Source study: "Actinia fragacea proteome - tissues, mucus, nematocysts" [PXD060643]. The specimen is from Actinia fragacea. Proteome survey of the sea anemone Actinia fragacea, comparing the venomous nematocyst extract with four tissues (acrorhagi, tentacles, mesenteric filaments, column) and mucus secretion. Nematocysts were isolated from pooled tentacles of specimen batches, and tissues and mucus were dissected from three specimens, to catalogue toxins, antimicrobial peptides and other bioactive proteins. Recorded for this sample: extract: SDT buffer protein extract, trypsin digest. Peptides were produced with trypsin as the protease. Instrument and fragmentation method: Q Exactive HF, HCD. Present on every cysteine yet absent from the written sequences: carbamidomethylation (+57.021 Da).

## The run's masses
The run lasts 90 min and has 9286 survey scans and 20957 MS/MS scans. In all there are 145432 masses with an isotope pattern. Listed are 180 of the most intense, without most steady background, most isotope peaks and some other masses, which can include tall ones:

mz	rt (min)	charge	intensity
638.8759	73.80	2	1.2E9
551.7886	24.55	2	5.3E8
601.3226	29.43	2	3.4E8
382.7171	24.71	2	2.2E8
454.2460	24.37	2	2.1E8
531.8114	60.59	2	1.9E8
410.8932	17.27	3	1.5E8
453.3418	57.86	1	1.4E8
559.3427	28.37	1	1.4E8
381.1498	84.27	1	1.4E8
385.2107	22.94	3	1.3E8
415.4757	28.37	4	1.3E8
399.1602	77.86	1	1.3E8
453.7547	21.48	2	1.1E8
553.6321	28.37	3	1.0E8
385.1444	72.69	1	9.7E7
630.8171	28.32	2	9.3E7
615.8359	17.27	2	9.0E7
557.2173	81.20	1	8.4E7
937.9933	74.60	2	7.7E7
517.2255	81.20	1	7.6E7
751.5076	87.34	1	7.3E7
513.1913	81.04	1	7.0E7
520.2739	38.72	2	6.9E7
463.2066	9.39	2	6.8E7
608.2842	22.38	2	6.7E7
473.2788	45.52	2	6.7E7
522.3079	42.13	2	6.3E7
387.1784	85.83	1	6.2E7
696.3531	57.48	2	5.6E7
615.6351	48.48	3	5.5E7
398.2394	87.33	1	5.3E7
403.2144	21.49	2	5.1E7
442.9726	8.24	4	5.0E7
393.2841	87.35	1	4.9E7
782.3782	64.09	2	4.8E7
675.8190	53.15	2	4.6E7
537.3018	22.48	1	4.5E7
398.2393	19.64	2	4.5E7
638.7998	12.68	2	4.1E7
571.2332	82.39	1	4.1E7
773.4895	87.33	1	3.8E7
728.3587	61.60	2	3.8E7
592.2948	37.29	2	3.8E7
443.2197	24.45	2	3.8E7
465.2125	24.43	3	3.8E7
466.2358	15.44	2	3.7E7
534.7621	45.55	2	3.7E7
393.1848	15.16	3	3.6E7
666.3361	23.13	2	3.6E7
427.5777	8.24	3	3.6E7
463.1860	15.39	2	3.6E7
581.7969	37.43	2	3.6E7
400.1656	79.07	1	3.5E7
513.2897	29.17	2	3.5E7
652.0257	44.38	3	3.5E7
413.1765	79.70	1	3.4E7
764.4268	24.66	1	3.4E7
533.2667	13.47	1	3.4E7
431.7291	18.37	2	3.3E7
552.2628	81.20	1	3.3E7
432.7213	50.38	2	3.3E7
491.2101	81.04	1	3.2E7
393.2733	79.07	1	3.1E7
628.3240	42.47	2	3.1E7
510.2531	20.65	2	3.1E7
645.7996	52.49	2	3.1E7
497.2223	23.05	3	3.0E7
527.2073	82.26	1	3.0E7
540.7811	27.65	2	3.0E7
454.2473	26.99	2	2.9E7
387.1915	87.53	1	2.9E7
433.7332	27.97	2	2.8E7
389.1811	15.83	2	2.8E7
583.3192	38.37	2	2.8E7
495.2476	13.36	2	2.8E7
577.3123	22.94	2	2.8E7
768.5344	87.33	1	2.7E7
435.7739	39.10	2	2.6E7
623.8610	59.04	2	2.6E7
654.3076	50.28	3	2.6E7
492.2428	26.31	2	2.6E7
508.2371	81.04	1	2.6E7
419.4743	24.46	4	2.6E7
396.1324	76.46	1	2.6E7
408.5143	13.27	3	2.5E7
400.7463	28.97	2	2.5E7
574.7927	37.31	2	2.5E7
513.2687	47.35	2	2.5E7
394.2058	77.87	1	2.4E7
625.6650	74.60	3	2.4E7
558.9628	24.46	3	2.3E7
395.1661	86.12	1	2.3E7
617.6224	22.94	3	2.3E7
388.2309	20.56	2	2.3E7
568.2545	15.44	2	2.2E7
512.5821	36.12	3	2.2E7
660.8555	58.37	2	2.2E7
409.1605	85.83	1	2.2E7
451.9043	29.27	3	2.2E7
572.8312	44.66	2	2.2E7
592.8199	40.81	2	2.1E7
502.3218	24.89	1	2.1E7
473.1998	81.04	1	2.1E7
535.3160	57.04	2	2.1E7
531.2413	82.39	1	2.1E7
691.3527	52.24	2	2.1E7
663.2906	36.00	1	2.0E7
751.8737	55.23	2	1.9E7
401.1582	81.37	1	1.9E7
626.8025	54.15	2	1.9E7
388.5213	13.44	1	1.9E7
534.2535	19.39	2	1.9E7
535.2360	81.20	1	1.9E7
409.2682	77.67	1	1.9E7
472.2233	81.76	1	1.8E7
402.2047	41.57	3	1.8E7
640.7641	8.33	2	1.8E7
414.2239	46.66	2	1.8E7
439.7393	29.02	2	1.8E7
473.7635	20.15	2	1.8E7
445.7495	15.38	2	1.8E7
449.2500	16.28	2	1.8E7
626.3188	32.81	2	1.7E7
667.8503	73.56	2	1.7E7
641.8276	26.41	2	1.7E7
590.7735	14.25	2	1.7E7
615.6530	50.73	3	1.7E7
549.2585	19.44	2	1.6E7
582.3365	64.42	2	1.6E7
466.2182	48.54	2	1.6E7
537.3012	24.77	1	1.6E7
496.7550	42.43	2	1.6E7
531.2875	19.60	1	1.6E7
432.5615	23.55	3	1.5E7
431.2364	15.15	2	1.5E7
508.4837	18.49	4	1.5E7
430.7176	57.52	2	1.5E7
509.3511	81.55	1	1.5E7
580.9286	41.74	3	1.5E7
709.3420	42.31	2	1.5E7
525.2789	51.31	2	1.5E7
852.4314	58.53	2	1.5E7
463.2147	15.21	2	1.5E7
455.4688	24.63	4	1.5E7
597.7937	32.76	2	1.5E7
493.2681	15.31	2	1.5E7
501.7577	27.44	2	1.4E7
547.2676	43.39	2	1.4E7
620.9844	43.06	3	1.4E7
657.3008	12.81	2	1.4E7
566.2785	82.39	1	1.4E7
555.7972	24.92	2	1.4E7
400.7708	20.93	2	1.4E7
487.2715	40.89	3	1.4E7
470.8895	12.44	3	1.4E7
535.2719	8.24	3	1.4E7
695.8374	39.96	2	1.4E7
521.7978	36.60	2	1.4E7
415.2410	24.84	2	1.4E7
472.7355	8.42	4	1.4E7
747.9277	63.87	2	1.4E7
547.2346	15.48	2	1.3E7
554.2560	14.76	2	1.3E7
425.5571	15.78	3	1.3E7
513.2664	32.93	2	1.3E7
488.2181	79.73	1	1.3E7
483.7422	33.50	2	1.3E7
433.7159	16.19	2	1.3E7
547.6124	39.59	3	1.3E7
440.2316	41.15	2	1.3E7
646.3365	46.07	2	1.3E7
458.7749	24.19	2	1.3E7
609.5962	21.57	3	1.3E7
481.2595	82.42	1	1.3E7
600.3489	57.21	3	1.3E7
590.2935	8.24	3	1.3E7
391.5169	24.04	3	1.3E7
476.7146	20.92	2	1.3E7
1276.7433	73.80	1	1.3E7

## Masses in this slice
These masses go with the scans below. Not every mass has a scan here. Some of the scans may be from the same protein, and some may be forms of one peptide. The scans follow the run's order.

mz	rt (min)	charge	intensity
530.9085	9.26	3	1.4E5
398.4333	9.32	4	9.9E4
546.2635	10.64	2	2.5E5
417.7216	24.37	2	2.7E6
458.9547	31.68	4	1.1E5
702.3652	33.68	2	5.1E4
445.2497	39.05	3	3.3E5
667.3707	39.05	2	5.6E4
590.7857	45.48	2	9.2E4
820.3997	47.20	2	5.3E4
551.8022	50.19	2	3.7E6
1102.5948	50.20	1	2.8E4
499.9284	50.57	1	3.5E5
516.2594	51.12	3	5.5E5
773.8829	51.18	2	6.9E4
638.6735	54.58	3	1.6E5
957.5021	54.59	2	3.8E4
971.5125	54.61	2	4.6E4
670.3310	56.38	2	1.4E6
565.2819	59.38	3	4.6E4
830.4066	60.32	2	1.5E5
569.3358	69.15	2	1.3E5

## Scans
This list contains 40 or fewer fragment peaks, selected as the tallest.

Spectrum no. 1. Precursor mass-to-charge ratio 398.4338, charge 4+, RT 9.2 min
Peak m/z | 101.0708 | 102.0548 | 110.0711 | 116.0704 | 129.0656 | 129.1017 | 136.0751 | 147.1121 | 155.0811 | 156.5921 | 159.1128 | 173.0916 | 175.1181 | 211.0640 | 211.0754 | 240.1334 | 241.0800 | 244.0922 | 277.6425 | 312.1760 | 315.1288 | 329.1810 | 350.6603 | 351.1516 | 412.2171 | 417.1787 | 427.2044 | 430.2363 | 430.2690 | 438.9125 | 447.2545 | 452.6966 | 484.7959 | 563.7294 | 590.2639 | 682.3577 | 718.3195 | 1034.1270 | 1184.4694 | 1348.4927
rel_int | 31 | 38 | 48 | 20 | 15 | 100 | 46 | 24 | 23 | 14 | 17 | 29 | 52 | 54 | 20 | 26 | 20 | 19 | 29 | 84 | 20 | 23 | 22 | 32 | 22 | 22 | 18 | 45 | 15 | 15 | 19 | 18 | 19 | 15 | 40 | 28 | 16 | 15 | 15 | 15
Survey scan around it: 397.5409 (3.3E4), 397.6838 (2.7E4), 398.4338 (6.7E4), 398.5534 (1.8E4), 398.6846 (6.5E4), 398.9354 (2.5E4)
Peptide call: KEATQEADQYDHR
Confidence: 0.99
Alternatives: n/a
Peak annotations: 175.1181 y1 +R, 312.1760 y2 +H, 156.5921 y2²⁺, 427.2044 y3 +D, 590.2639 y4 +Y, 718.3195 y5 +Q, 417.1787 y6²⁺ +D, 452.6966 y7²⁺ +A, 329.1810 b3 +KEA, 350.6603 y5-H2O²⁺, 351.1516 y5-NH3²⁺, 240.1334 b2-H2O, 412.2171 b4-H2O, 155.0811 int. AT-H2O, 173.0916 int. AT, 244.0922 int. DQ, 315.1288 int. ADQ, 101.0708 Imm-Q, 102.0548 Imm-E, 110.0711 Imm-H, 136.0751 Imm-Y

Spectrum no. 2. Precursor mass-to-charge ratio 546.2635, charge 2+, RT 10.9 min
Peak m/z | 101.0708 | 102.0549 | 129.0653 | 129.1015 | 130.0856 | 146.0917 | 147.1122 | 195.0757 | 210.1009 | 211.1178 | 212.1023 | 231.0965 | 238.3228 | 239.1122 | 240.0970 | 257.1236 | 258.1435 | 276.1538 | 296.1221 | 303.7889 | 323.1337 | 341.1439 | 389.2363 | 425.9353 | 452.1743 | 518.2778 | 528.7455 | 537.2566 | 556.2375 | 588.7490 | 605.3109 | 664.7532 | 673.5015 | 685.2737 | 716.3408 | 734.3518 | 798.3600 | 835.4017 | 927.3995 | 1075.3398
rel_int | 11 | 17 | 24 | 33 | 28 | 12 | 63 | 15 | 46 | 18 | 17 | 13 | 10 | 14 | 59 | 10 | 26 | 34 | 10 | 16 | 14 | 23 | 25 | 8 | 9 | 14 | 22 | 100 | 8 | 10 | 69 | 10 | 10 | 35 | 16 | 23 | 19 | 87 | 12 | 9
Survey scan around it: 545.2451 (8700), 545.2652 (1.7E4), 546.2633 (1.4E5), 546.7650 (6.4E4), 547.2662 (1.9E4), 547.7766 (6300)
Peptide call: QQTESELEK
Confidence: 0.99
Alternatives: n/a
Peak annotations: 147.1122 y1 +K, 276.1538 y2 +E, 389.2363 y3 +L, 518.2778 y4 +E, 605.3109 y5 +S, 734.3518 y6 +E, 835.4017 y7 +T, 257.1236 b2 +QQ, 129.1015 y1-H2O, 130.0856 y1-NH3, 258.1435 y2-H2O, 716.3408 y6-H2O, 239.1122 b2-H2O, 240.0970 b2-NH3, 341.1439 b3-NH3, 556.2375 b5-H2O, 685.2737 b6-H2O, 798.3600 b7-H2O, 927.3995 b8-H2O, 101.0708 a1, 537.2566 parent-H2O²⁺, 231.0965 int. TE, 102.0549 Imm-E

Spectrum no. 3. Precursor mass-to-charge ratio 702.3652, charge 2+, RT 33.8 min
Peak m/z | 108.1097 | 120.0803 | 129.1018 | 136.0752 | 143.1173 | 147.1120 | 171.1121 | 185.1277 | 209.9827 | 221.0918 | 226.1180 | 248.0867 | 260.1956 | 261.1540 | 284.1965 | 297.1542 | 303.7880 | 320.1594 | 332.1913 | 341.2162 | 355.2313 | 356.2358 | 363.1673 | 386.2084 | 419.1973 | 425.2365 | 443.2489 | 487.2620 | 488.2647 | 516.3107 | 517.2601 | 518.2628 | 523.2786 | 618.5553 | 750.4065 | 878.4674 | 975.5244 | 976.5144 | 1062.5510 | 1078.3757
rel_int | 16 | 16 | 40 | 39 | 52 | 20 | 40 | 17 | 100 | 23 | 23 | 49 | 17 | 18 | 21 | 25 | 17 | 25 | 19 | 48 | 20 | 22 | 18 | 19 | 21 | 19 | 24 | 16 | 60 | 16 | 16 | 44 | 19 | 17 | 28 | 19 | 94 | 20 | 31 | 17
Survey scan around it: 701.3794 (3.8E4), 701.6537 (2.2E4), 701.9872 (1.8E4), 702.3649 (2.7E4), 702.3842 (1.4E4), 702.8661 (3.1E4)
Peptide call: GLGNSPQAYALANK
Confidence: 0.99
Alternatives: n/a
Peak annotations: 147.1120 y1 +K, 261.1540 y2 +N, 332.1913 y3 +A, 516.3107 y5 +AL, 750.4065 y7 +AY, 878.4674 y8 +Q, 975.5244 y9 +P, 488.2647 y9²⁺, 1062.5510 y10 +S, 171.1121 b2 +GL, 129.1018 y1-H2O, 143.1173 a2, 297.1542 int. PQA, 363.1673 int. QAY, 136.0752 Imm-Y

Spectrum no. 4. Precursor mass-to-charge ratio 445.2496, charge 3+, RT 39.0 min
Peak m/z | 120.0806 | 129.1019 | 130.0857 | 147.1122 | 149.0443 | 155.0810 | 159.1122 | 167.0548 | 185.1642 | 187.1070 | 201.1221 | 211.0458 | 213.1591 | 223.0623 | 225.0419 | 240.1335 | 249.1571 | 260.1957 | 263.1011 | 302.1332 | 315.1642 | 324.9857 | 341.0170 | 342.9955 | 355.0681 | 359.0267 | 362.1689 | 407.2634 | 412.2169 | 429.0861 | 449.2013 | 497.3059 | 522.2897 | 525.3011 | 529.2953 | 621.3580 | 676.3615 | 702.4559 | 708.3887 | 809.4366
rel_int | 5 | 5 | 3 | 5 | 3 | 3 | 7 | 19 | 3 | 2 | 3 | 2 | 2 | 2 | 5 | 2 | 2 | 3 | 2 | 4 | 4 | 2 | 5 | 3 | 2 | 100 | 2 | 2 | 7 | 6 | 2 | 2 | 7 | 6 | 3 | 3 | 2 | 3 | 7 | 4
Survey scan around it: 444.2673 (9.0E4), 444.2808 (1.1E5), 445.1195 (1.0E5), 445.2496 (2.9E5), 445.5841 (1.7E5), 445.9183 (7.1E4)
Peptide call: KEGPITSVDFIK
Confidence: 0.99
Alternatives: n/a
Peak annotations: 147.1122 y1 +K, 260.1957 y2 +I, 407.2634 y3 +F, 522.2897 y4 +D, 621.3580 y5 +V, 708.3887 y6 +S, 809.4366 y7 +T, 315.1642 b3 +KEG, 412.2169 b4 +P, 525.3011 b5 +I, 129.1019 y1-H2O, 130.0857 y1-NH3, 240.1335 b2-H2O, 497.3059 a5, 302.1332 int. SVD, 362.1689 int. VDF, 449.2013 int. SVDF, 120.0806 Imm-F

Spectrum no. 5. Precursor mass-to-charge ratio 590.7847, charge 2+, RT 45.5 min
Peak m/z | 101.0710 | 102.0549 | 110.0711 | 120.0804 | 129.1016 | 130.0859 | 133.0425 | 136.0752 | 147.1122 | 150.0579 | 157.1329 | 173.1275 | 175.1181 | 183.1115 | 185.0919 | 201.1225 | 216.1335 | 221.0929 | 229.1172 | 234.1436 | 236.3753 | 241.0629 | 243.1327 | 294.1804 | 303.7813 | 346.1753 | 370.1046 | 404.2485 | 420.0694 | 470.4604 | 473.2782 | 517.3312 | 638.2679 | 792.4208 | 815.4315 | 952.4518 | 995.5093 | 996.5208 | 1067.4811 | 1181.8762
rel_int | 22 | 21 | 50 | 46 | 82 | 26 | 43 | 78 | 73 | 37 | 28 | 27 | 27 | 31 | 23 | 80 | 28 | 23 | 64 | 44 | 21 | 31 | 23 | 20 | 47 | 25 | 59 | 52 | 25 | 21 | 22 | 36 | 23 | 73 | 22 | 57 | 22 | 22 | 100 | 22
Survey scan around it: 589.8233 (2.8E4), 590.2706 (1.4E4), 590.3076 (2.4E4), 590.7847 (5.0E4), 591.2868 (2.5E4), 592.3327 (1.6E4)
Peptide call: not identified

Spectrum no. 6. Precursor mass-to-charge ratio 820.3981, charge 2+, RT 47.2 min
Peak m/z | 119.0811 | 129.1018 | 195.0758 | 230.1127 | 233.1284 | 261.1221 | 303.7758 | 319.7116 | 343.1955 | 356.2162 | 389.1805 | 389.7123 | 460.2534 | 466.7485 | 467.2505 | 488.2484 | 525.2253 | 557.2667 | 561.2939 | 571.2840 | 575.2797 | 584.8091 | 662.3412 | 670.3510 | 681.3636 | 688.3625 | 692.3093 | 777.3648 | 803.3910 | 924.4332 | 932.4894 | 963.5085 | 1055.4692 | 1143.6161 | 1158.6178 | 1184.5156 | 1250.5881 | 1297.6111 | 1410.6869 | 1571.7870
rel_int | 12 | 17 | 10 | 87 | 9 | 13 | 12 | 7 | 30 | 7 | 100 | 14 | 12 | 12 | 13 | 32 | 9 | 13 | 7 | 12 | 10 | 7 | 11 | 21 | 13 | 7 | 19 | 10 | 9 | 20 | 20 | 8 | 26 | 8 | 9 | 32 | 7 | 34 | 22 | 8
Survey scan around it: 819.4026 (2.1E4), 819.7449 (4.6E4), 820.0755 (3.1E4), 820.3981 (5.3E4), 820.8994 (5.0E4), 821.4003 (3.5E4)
Peptide call: TQILEMFDTNKDGK
Confidence: 0.99
Alternatives: n/a
Peak annotations: 561.2939 y5, 662.3412 y6 +T, 777.3648 y7 +D, 389.1805 y7²⁺, 924.4332 y8 +F, 1055.4692 y9 +M, 1184.5156 y10 +E, 1297.6111 y11 +L, 1410.6869 y12 +I, 230.1127 b2 +TQ, 343.1955 b3 +I, 129.1018 y1-H2O, 356.2162 int. ILE

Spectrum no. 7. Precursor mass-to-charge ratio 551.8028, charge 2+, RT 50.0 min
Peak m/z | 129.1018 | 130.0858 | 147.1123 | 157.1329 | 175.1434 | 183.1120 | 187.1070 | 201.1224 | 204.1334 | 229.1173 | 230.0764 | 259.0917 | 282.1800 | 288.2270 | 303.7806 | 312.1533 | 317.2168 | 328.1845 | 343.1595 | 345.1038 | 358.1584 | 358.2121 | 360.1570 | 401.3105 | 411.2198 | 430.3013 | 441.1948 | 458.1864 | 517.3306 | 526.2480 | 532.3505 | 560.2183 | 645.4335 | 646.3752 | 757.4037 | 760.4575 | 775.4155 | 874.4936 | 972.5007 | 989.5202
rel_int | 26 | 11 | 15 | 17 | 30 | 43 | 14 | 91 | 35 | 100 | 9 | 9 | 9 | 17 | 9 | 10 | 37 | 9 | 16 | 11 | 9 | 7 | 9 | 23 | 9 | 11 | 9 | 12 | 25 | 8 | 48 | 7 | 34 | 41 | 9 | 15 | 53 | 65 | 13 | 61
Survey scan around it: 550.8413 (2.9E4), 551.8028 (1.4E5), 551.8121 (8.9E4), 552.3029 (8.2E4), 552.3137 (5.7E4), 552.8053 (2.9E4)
Peptide call: LDVEESLLGK
Confidence: 0.99
Alternatives: n/a
Peak annotations: 147.1123 y1 +K, 204.1334 y2 +G, 317.2168 y3 +L, 430.3013 y4 +L, 517.3306 y5 +S, 646.3752 y6 +E, 775.4155 y7 +E, 874.4936 y8 +V, 989.5202 y9 +D, 229.1173 b2 +LD, 328.1845 b3 +V, 129.1018 y1-H2O, 130.0858 y1-NH3, 187.1070 y2-NH3, 757.4037 y7-H2O, 201.1224 a2, 259.0917 int. EE, 358.1584 int. VEE

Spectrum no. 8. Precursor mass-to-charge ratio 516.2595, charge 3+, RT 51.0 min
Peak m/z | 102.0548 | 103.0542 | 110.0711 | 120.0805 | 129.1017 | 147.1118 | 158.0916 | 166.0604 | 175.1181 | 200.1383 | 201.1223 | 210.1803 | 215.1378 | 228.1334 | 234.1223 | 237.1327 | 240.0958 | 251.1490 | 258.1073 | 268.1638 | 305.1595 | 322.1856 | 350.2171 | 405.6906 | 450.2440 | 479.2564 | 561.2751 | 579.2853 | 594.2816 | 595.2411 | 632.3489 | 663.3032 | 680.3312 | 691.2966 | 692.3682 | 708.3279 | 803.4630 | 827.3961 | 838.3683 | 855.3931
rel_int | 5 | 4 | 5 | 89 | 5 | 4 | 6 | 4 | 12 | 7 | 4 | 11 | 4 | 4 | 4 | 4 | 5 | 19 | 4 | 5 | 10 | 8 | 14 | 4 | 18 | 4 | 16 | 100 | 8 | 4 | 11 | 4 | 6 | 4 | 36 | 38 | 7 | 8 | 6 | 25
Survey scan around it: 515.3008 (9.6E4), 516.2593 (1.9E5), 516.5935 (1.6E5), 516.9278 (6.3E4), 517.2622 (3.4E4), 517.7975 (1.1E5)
Peptide call: IHVEDNFIEQFR
Confidence: 0.99
Alternatives: n/a
Peak annotations: 175.1181 y1 +R, 322.1856 y2 +F, 450.2440 y3 +Q, 579.2853 y4 +E, 692.3682 y5 +I, 251.1490 b2 +IH, 350.2171 b3 +V, 479.2564 b4 +E, 594.2816 b5 +D, 708.3279 b6 +N, 855.3931 b7 +F, 158.0916 y1-NH3, 305.1595 y2-NH3, 561.2751 y4-H2O, 691.2966 b6-NH3, 838.3683 b7-NH3, 680.3312 a6, 827.3961 a7, 237.1327 int. HV, 240.0958 int. EQ-H2O, 258.1073 int. EQ, 102.0548 Imm-E, 110.0711 Imm-H, 120.0805 Imm-F

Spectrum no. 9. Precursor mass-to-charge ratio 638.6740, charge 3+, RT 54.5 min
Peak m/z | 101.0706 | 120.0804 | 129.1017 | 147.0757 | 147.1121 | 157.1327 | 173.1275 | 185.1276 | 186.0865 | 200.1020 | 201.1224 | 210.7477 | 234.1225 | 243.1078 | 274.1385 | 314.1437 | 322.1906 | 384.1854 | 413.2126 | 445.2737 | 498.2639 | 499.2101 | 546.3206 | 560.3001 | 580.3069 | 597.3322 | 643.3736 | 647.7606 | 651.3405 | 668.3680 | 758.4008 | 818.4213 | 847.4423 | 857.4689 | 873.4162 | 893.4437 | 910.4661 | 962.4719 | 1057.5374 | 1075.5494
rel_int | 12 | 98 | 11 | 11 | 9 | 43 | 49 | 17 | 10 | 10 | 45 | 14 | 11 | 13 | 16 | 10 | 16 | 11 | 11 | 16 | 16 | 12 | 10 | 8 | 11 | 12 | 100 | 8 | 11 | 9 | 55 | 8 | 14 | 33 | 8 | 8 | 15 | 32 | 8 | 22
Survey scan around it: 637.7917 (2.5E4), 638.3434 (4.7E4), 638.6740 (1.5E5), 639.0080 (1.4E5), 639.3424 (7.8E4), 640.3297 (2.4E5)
Peptide call: AIANQVAQNFVDPTGQIK
Confidence: 0.99
Alternatives: n/a
Peak annotations: 147.1121 y1 +K, 445.2737 y4 +GQI, 546.3206 y5 +T, 643.3736 y6 +P, 322.1906 y6²⁺, 758.4008 y7 +D, 857.4689 y8 +V, 185.1276 b2 +AI, 498.2639 b5 +ANQ, 597.3322 b6 +V, 668.3680 b7 +A, 910.4661 b9 +QN, 1057.5374 b10 +F, 129.1017 y1-H2O, 580.3069 b6-NH3, 651.3405 b7-NH3, 893.4437 b9-NH3, 157.1327 a2, 186.0865 int. AN, 200.1020 int. AQ, 243.1078 int. NQ, 314.1437 int. ANQ, 384.1854 int. PTGQ, 413.2126 int. ANQV, 101.0706 Imm-Q, 120.0804 Imm-F

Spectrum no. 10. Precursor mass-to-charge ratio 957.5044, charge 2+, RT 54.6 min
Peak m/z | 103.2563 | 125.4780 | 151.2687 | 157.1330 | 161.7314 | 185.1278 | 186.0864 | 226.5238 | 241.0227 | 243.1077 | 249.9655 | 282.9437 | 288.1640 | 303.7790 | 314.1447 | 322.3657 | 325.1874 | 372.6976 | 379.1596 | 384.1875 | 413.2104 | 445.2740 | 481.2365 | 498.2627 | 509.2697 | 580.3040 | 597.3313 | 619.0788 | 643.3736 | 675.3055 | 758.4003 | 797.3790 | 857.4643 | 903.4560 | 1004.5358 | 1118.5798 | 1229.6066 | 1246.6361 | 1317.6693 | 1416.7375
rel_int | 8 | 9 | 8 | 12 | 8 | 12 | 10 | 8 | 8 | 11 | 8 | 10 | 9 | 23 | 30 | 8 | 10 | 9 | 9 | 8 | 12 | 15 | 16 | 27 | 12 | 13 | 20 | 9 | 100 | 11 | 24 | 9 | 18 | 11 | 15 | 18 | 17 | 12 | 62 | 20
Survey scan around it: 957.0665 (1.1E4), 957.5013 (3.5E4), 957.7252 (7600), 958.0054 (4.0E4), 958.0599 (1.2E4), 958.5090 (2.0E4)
Same neutral mass as scan 9, in a different charge state and at about the same time. Recurring here: that scan's b2, b5, b6, y4, y6, y7 and y8.
Peptide call: AIANQVAQNFVDPTGQIK
Confidence: 0.99
Alternatives: n/a
Peak annotations: 445.2740 y4, 643.3736 y6 +PT, 758.4003 y7 +D, 857.4643 y8 +V, 1004.5358 y9 +F, 1118.5798 y10 +N, 1246.6361 y11 +Q, 1317.6693 y12 +A, 1416.7375 y13 +V, 185.1278 b2 +AI, 498.2627 b5 +ANQ, 597.3313 b6 +V, 1229.6066 y11-NH3, 481.2365 b5-NH3, 580.3040 b6-NH3, 157.1330 a2, 186.0864 int. AN, 243.1077 int. NQ, 314.1447 int. ANQ, 384.1875 int. PTGQ, 413.2104 int. ANQV

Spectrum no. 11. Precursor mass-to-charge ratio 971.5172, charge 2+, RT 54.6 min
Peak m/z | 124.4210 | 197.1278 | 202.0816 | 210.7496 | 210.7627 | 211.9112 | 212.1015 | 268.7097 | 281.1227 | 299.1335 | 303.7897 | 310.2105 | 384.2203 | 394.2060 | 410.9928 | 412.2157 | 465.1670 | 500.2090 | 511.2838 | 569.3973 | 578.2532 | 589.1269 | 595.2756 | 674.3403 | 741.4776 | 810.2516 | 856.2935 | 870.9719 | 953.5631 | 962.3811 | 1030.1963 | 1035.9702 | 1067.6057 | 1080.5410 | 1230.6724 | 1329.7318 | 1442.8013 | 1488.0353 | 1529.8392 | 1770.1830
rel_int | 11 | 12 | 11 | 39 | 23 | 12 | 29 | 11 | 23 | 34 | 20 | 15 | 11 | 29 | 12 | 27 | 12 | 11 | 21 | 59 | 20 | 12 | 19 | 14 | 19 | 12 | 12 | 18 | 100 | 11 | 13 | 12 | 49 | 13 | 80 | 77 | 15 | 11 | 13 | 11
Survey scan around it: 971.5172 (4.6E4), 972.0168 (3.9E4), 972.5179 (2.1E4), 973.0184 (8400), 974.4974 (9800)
Peptide call: SNPNSIVYNPDATPVLIK
Confidence: 0.99
Alternatives: n/a
Peak annotations: 569.3973 y5, 741.4776 y7 +AT, 953.5631 y9 +PD, 1067.6057 y10 +N, 1230.6724 y11 +Y, 1329.7318 y12 +V, 1442.8013 y13 +I, 1529.8392 y14 +S, 870.9719 y16²⁺ +PN, 202.0816 b2 +SN, 299.1335 b3 +P, 500.2090 b5 +NS, 281.1227 b3-H2O, 595.2756 b6-H2O, 197.1278 int. PV, 212.1015 int. NP, 310.2105 int. PVL, 412.2157 int. PNSI, 511.2838 int. PNSIV

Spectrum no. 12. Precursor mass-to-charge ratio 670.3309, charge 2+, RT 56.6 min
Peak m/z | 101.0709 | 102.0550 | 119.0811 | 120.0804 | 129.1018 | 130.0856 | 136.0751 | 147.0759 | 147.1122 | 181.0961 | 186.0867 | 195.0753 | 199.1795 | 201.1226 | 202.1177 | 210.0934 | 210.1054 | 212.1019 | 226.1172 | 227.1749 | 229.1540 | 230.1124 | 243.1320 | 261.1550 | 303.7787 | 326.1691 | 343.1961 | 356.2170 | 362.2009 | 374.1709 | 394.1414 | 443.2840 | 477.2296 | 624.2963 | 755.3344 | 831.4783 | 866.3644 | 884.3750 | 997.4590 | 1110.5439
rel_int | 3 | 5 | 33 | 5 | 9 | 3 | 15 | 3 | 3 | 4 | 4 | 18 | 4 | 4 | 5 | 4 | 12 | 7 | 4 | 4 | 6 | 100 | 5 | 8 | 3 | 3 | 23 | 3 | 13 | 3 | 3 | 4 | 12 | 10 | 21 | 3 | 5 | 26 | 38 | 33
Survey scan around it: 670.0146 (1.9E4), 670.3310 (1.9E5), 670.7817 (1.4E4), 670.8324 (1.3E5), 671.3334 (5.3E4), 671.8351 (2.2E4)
Compared with scan 6, the neutral mass is about 300.13 Da lighter. Shared peaks include that scan's b2 and b3. Shifted by that mass: scan 6's y5 to 261.1550 (y2 here), y6 to 362.2009 (y3 here), y7 to 477.2296 (y4 here), y8 to 624.2963 (y5 here), y9 to 755.3344 (y6 here).
Peptide call: TQILEMFDTNK
Confidence: 0.99
Alternatives: n/a
Peak annotations: 147.1122 y1 +K, 261.1550 y2 +N, 362.2009 y3 +T, 477.2296 y4 +D, 624.2963 y5 +F, 755.3344 y6 +M, 884.3750 y7 +E, 997.4590 y8 +L, 1110.5439 y9 +I, 230.1124 b2 +TQ, 343.1961 b3 +I, 129.1018 y1-H2O, 130.0856 y1-NH3, 866.3644 y7-H2O, 212.1019 b2-H2O, 326.1691 b3-NH3, 202.1177 a2, 199.1795 int. IL-CO, 227.1749 int. IL, 243.1320 int. LE, 356.2170 int. ILE, 374.1709 int. LEM, 394.1414 int. MFD, 101.0709 Imm-Q, 102.0550 Imm-E, 120.0804 Imm-F

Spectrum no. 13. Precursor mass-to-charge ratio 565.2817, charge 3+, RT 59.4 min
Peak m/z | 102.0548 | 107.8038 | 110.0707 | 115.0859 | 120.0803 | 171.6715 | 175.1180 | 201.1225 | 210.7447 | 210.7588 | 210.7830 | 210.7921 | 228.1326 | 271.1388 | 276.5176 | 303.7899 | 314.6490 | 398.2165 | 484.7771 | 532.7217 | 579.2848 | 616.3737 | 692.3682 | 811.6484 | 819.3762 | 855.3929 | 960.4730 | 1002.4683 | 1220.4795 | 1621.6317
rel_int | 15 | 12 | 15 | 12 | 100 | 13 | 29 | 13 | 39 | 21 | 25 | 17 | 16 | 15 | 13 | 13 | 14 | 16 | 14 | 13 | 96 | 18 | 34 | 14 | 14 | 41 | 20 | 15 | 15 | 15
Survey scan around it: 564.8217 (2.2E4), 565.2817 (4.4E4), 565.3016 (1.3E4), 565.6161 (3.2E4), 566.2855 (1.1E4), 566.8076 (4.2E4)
Compared with scan 8, this peptide measures about 147.07 Da heavier. The peaks in common include scan 8's y1, y4 and y5. Shifted by that mass: scan 8's b2 to 398.2165 (b3 here), b6 to 855.3929 (b7 here), b7 to 1002.4683 (b8 here).
Peptide call: FIHVEDNFIEQFR
Confidence: 0.90
Alternatives: n/a
Peak annotations: 175.1180 y1 +R, 579.2848 y4 +EQF, 692.3682 y5 +I, 398.2165 b3 +FIH, 855.3929 b7, 1002.4683 b8 +F, 102.0548 Imm-E, 110.0707 Imm-H, 120.0803 Imm-F

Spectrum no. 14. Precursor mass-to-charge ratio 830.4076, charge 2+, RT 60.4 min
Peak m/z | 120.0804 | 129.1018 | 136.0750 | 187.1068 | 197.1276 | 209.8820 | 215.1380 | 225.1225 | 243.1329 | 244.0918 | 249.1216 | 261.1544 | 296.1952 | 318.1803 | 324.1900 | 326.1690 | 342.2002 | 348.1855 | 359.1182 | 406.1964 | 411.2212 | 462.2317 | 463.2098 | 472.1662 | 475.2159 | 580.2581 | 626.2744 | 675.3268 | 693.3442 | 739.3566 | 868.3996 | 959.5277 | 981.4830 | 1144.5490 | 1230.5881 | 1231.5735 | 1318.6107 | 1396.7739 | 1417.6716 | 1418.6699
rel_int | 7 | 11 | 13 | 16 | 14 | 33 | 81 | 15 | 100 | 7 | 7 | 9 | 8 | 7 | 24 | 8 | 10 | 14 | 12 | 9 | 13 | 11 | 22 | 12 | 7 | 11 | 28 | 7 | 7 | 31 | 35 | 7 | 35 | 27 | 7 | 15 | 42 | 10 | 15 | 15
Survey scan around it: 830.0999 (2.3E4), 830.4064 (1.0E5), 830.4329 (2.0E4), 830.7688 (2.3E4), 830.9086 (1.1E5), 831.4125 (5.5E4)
Peptide call: ELVSSYIELYDSNK
Confidence: 0.99
Alternatives: n/a
Peak annotations: 261.1544 y2 +NK, 348.1855 y3 +S, 463.2098 y4 +D, 626.2744 y5 +Y, 739.3566 y6 +L, 868.3996 y7 +E, 981.4830 y8 +I, 1144.5490 y9 +Y, 1231.5735 y10 +S, 1318.6107 y11 +S, 1417.6716 y12 +V, 243.1329 b2 +EL, 342.2002 b3 +V, 129.1018 y1-H2O, 225.1225 b2-H2O, 324.1900 b3-H2O, 411.2212 b4-H2O, 215.1380 a2, 187.1068 int. VS, 406.1964 int. YIE, 136.0750 Imm-Y, 1418.6699 y12+i

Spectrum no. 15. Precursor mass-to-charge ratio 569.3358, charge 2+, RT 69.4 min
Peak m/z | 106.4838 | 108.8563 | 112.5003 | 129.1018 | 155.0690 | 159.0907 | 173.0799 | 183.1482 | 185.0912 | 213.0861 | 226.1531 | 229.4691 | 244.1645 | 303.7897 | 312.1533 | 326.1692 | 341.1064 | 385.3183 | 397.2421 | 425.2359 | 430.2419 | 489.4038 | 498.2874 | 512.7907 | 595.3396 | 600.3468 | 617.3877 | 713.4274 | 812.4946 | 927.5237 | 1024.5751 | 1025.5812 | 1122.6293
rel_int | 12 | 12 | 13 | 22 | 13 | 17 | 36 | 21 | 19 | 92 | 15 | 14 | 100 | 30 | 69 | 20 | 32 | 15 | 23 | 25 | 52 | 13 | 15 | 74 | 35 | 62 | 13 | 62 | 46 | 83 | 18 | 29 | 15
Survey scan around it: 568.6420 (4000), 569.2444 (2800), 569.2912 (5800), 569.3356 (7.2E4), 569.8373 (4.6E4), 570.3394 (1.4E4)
Peptide call: LPDVLGIWPK
Confidence: 0.99
Alternatives: n/a
Peak annotations: 244.1645 y2 +PK, 430.2419 y3 +W, 600.3468 y5 +GI, 713.4274 y6 +L, 812.4946 y7 +V, 927.5237 y8 +D, 1024.5751 y9 +P, 512.7907 y9²⁺, 326.1692 b3 +LPD, 425.2359 b4 +V, 595.3396 b6 +LG, 129.1018 y1-H2O, 226.1531 y2-H2O, 183.1482 a2, 397.2421 a4, 185.0912 int. PD-CO, 213.0861 int. PD, 312.1533 int. PDV, 159.0907 Imm-W

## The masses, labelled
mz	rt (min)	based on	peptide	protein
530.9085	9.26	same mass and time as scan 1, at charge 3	KEATQEADQYDHR	Tropomyosin-2-like (A0A6P8I3W1)
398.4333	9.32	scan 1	KEATQEADQYDHR	Tropomyosin-2-like (A0A6P8I3W1)
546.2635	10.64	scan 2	QQTESELEK	Tropomyosin-2-like (A0A6P8I3W1)
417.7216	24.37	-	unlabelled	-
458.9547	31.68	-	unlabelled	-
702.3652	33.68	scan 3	GLGNSPQAYALANK	Vinculin (A0A6P8HPZ5)
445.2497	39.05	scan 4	KEGPITSVDFIK	Calbindin-32-like isoform X1 (A0A6P8J2P9)
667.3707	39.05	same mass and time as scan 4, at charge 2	KEGPITSVDFIK	Calbindin-32-like isoform X1 (A0A6P8J2P9)
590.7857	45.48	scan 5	unlabelled	-
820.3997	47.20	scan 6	TQILEMFDTNKDGK	Calbindin-32-like isoform X1 (A0A6P8J2P9)
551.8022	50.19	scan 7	LDVEESLLGK	Calbindin-32-like isoform X1 (A0A6P8J2P9)
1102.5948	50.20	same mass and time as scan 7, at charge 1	LDVEESLLGK	Calbindin-32-like isoform X1 (A0A6P8J2P9)
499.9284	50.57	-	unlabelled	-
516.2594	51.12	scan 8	IHVEDNFIEQFR	Calbindin-32-like isoform X1 (A0A6P8J2P9)
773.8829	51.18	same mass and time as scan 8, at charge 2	IHVEDNFIEQFR	Calbindin-32-like isoform X1 (A0A6P8J2P9)
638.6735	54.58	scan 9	AIANQVAQNFVDPTGQIK	Vinculin (A0A6P8HPZ5)
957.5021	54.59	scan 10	AIANQVAQNFVDPTGQIK	Vinculin (A0A6P8HPZ5)
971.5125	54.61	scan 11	SNPNSIVYNPDATPVLIK	Uncharacterized protein LOC116296565 (A0A6P8I637)
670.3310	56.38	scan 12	TQILEMFDTNK	Calbindin-32-like isoform X1 (A0A6P8J2P9)
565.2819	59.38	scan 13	FIHVEDNFIEQFR	Calbindin-32-like isoform X1 (A0A6P8J2P9)
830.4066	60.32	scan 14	ELVSSYIELYDSNK	Calbindin-32-like isoform X1 (A0A6P8J2P9)
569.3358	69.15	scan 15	LPDVLGIWPK	Uncharacterized protein LOC116302554 (A0A6P8IME2)

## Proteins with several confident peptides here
- Scans 1 and 2: 2 peptides of Tropomyosin-2-like (LOC116295717, A0A6P8I3W1, Actinia tenebrosa). These scans cover residues 115-127 and 136-144 of its 252 residues.
- Scans 3, 9 and 10: 2 peptides of Vinculin (LOC116293823, A0A6P8HPZ5, Actinia tenebrosa). These scans cover residues 451-464 and 479-496 of its 970 residues.
- Scans 4, 6, 7, 8, 12, 13 and 14: 7 peptides of Calbindin-32-like isoform X1 (LOC116306424, A0A6P8J2P9, Actinia tenebrosa). These scans cover residues 85-94, 98-109, 149-162, 174-186 and 243-256 of its 269 residues.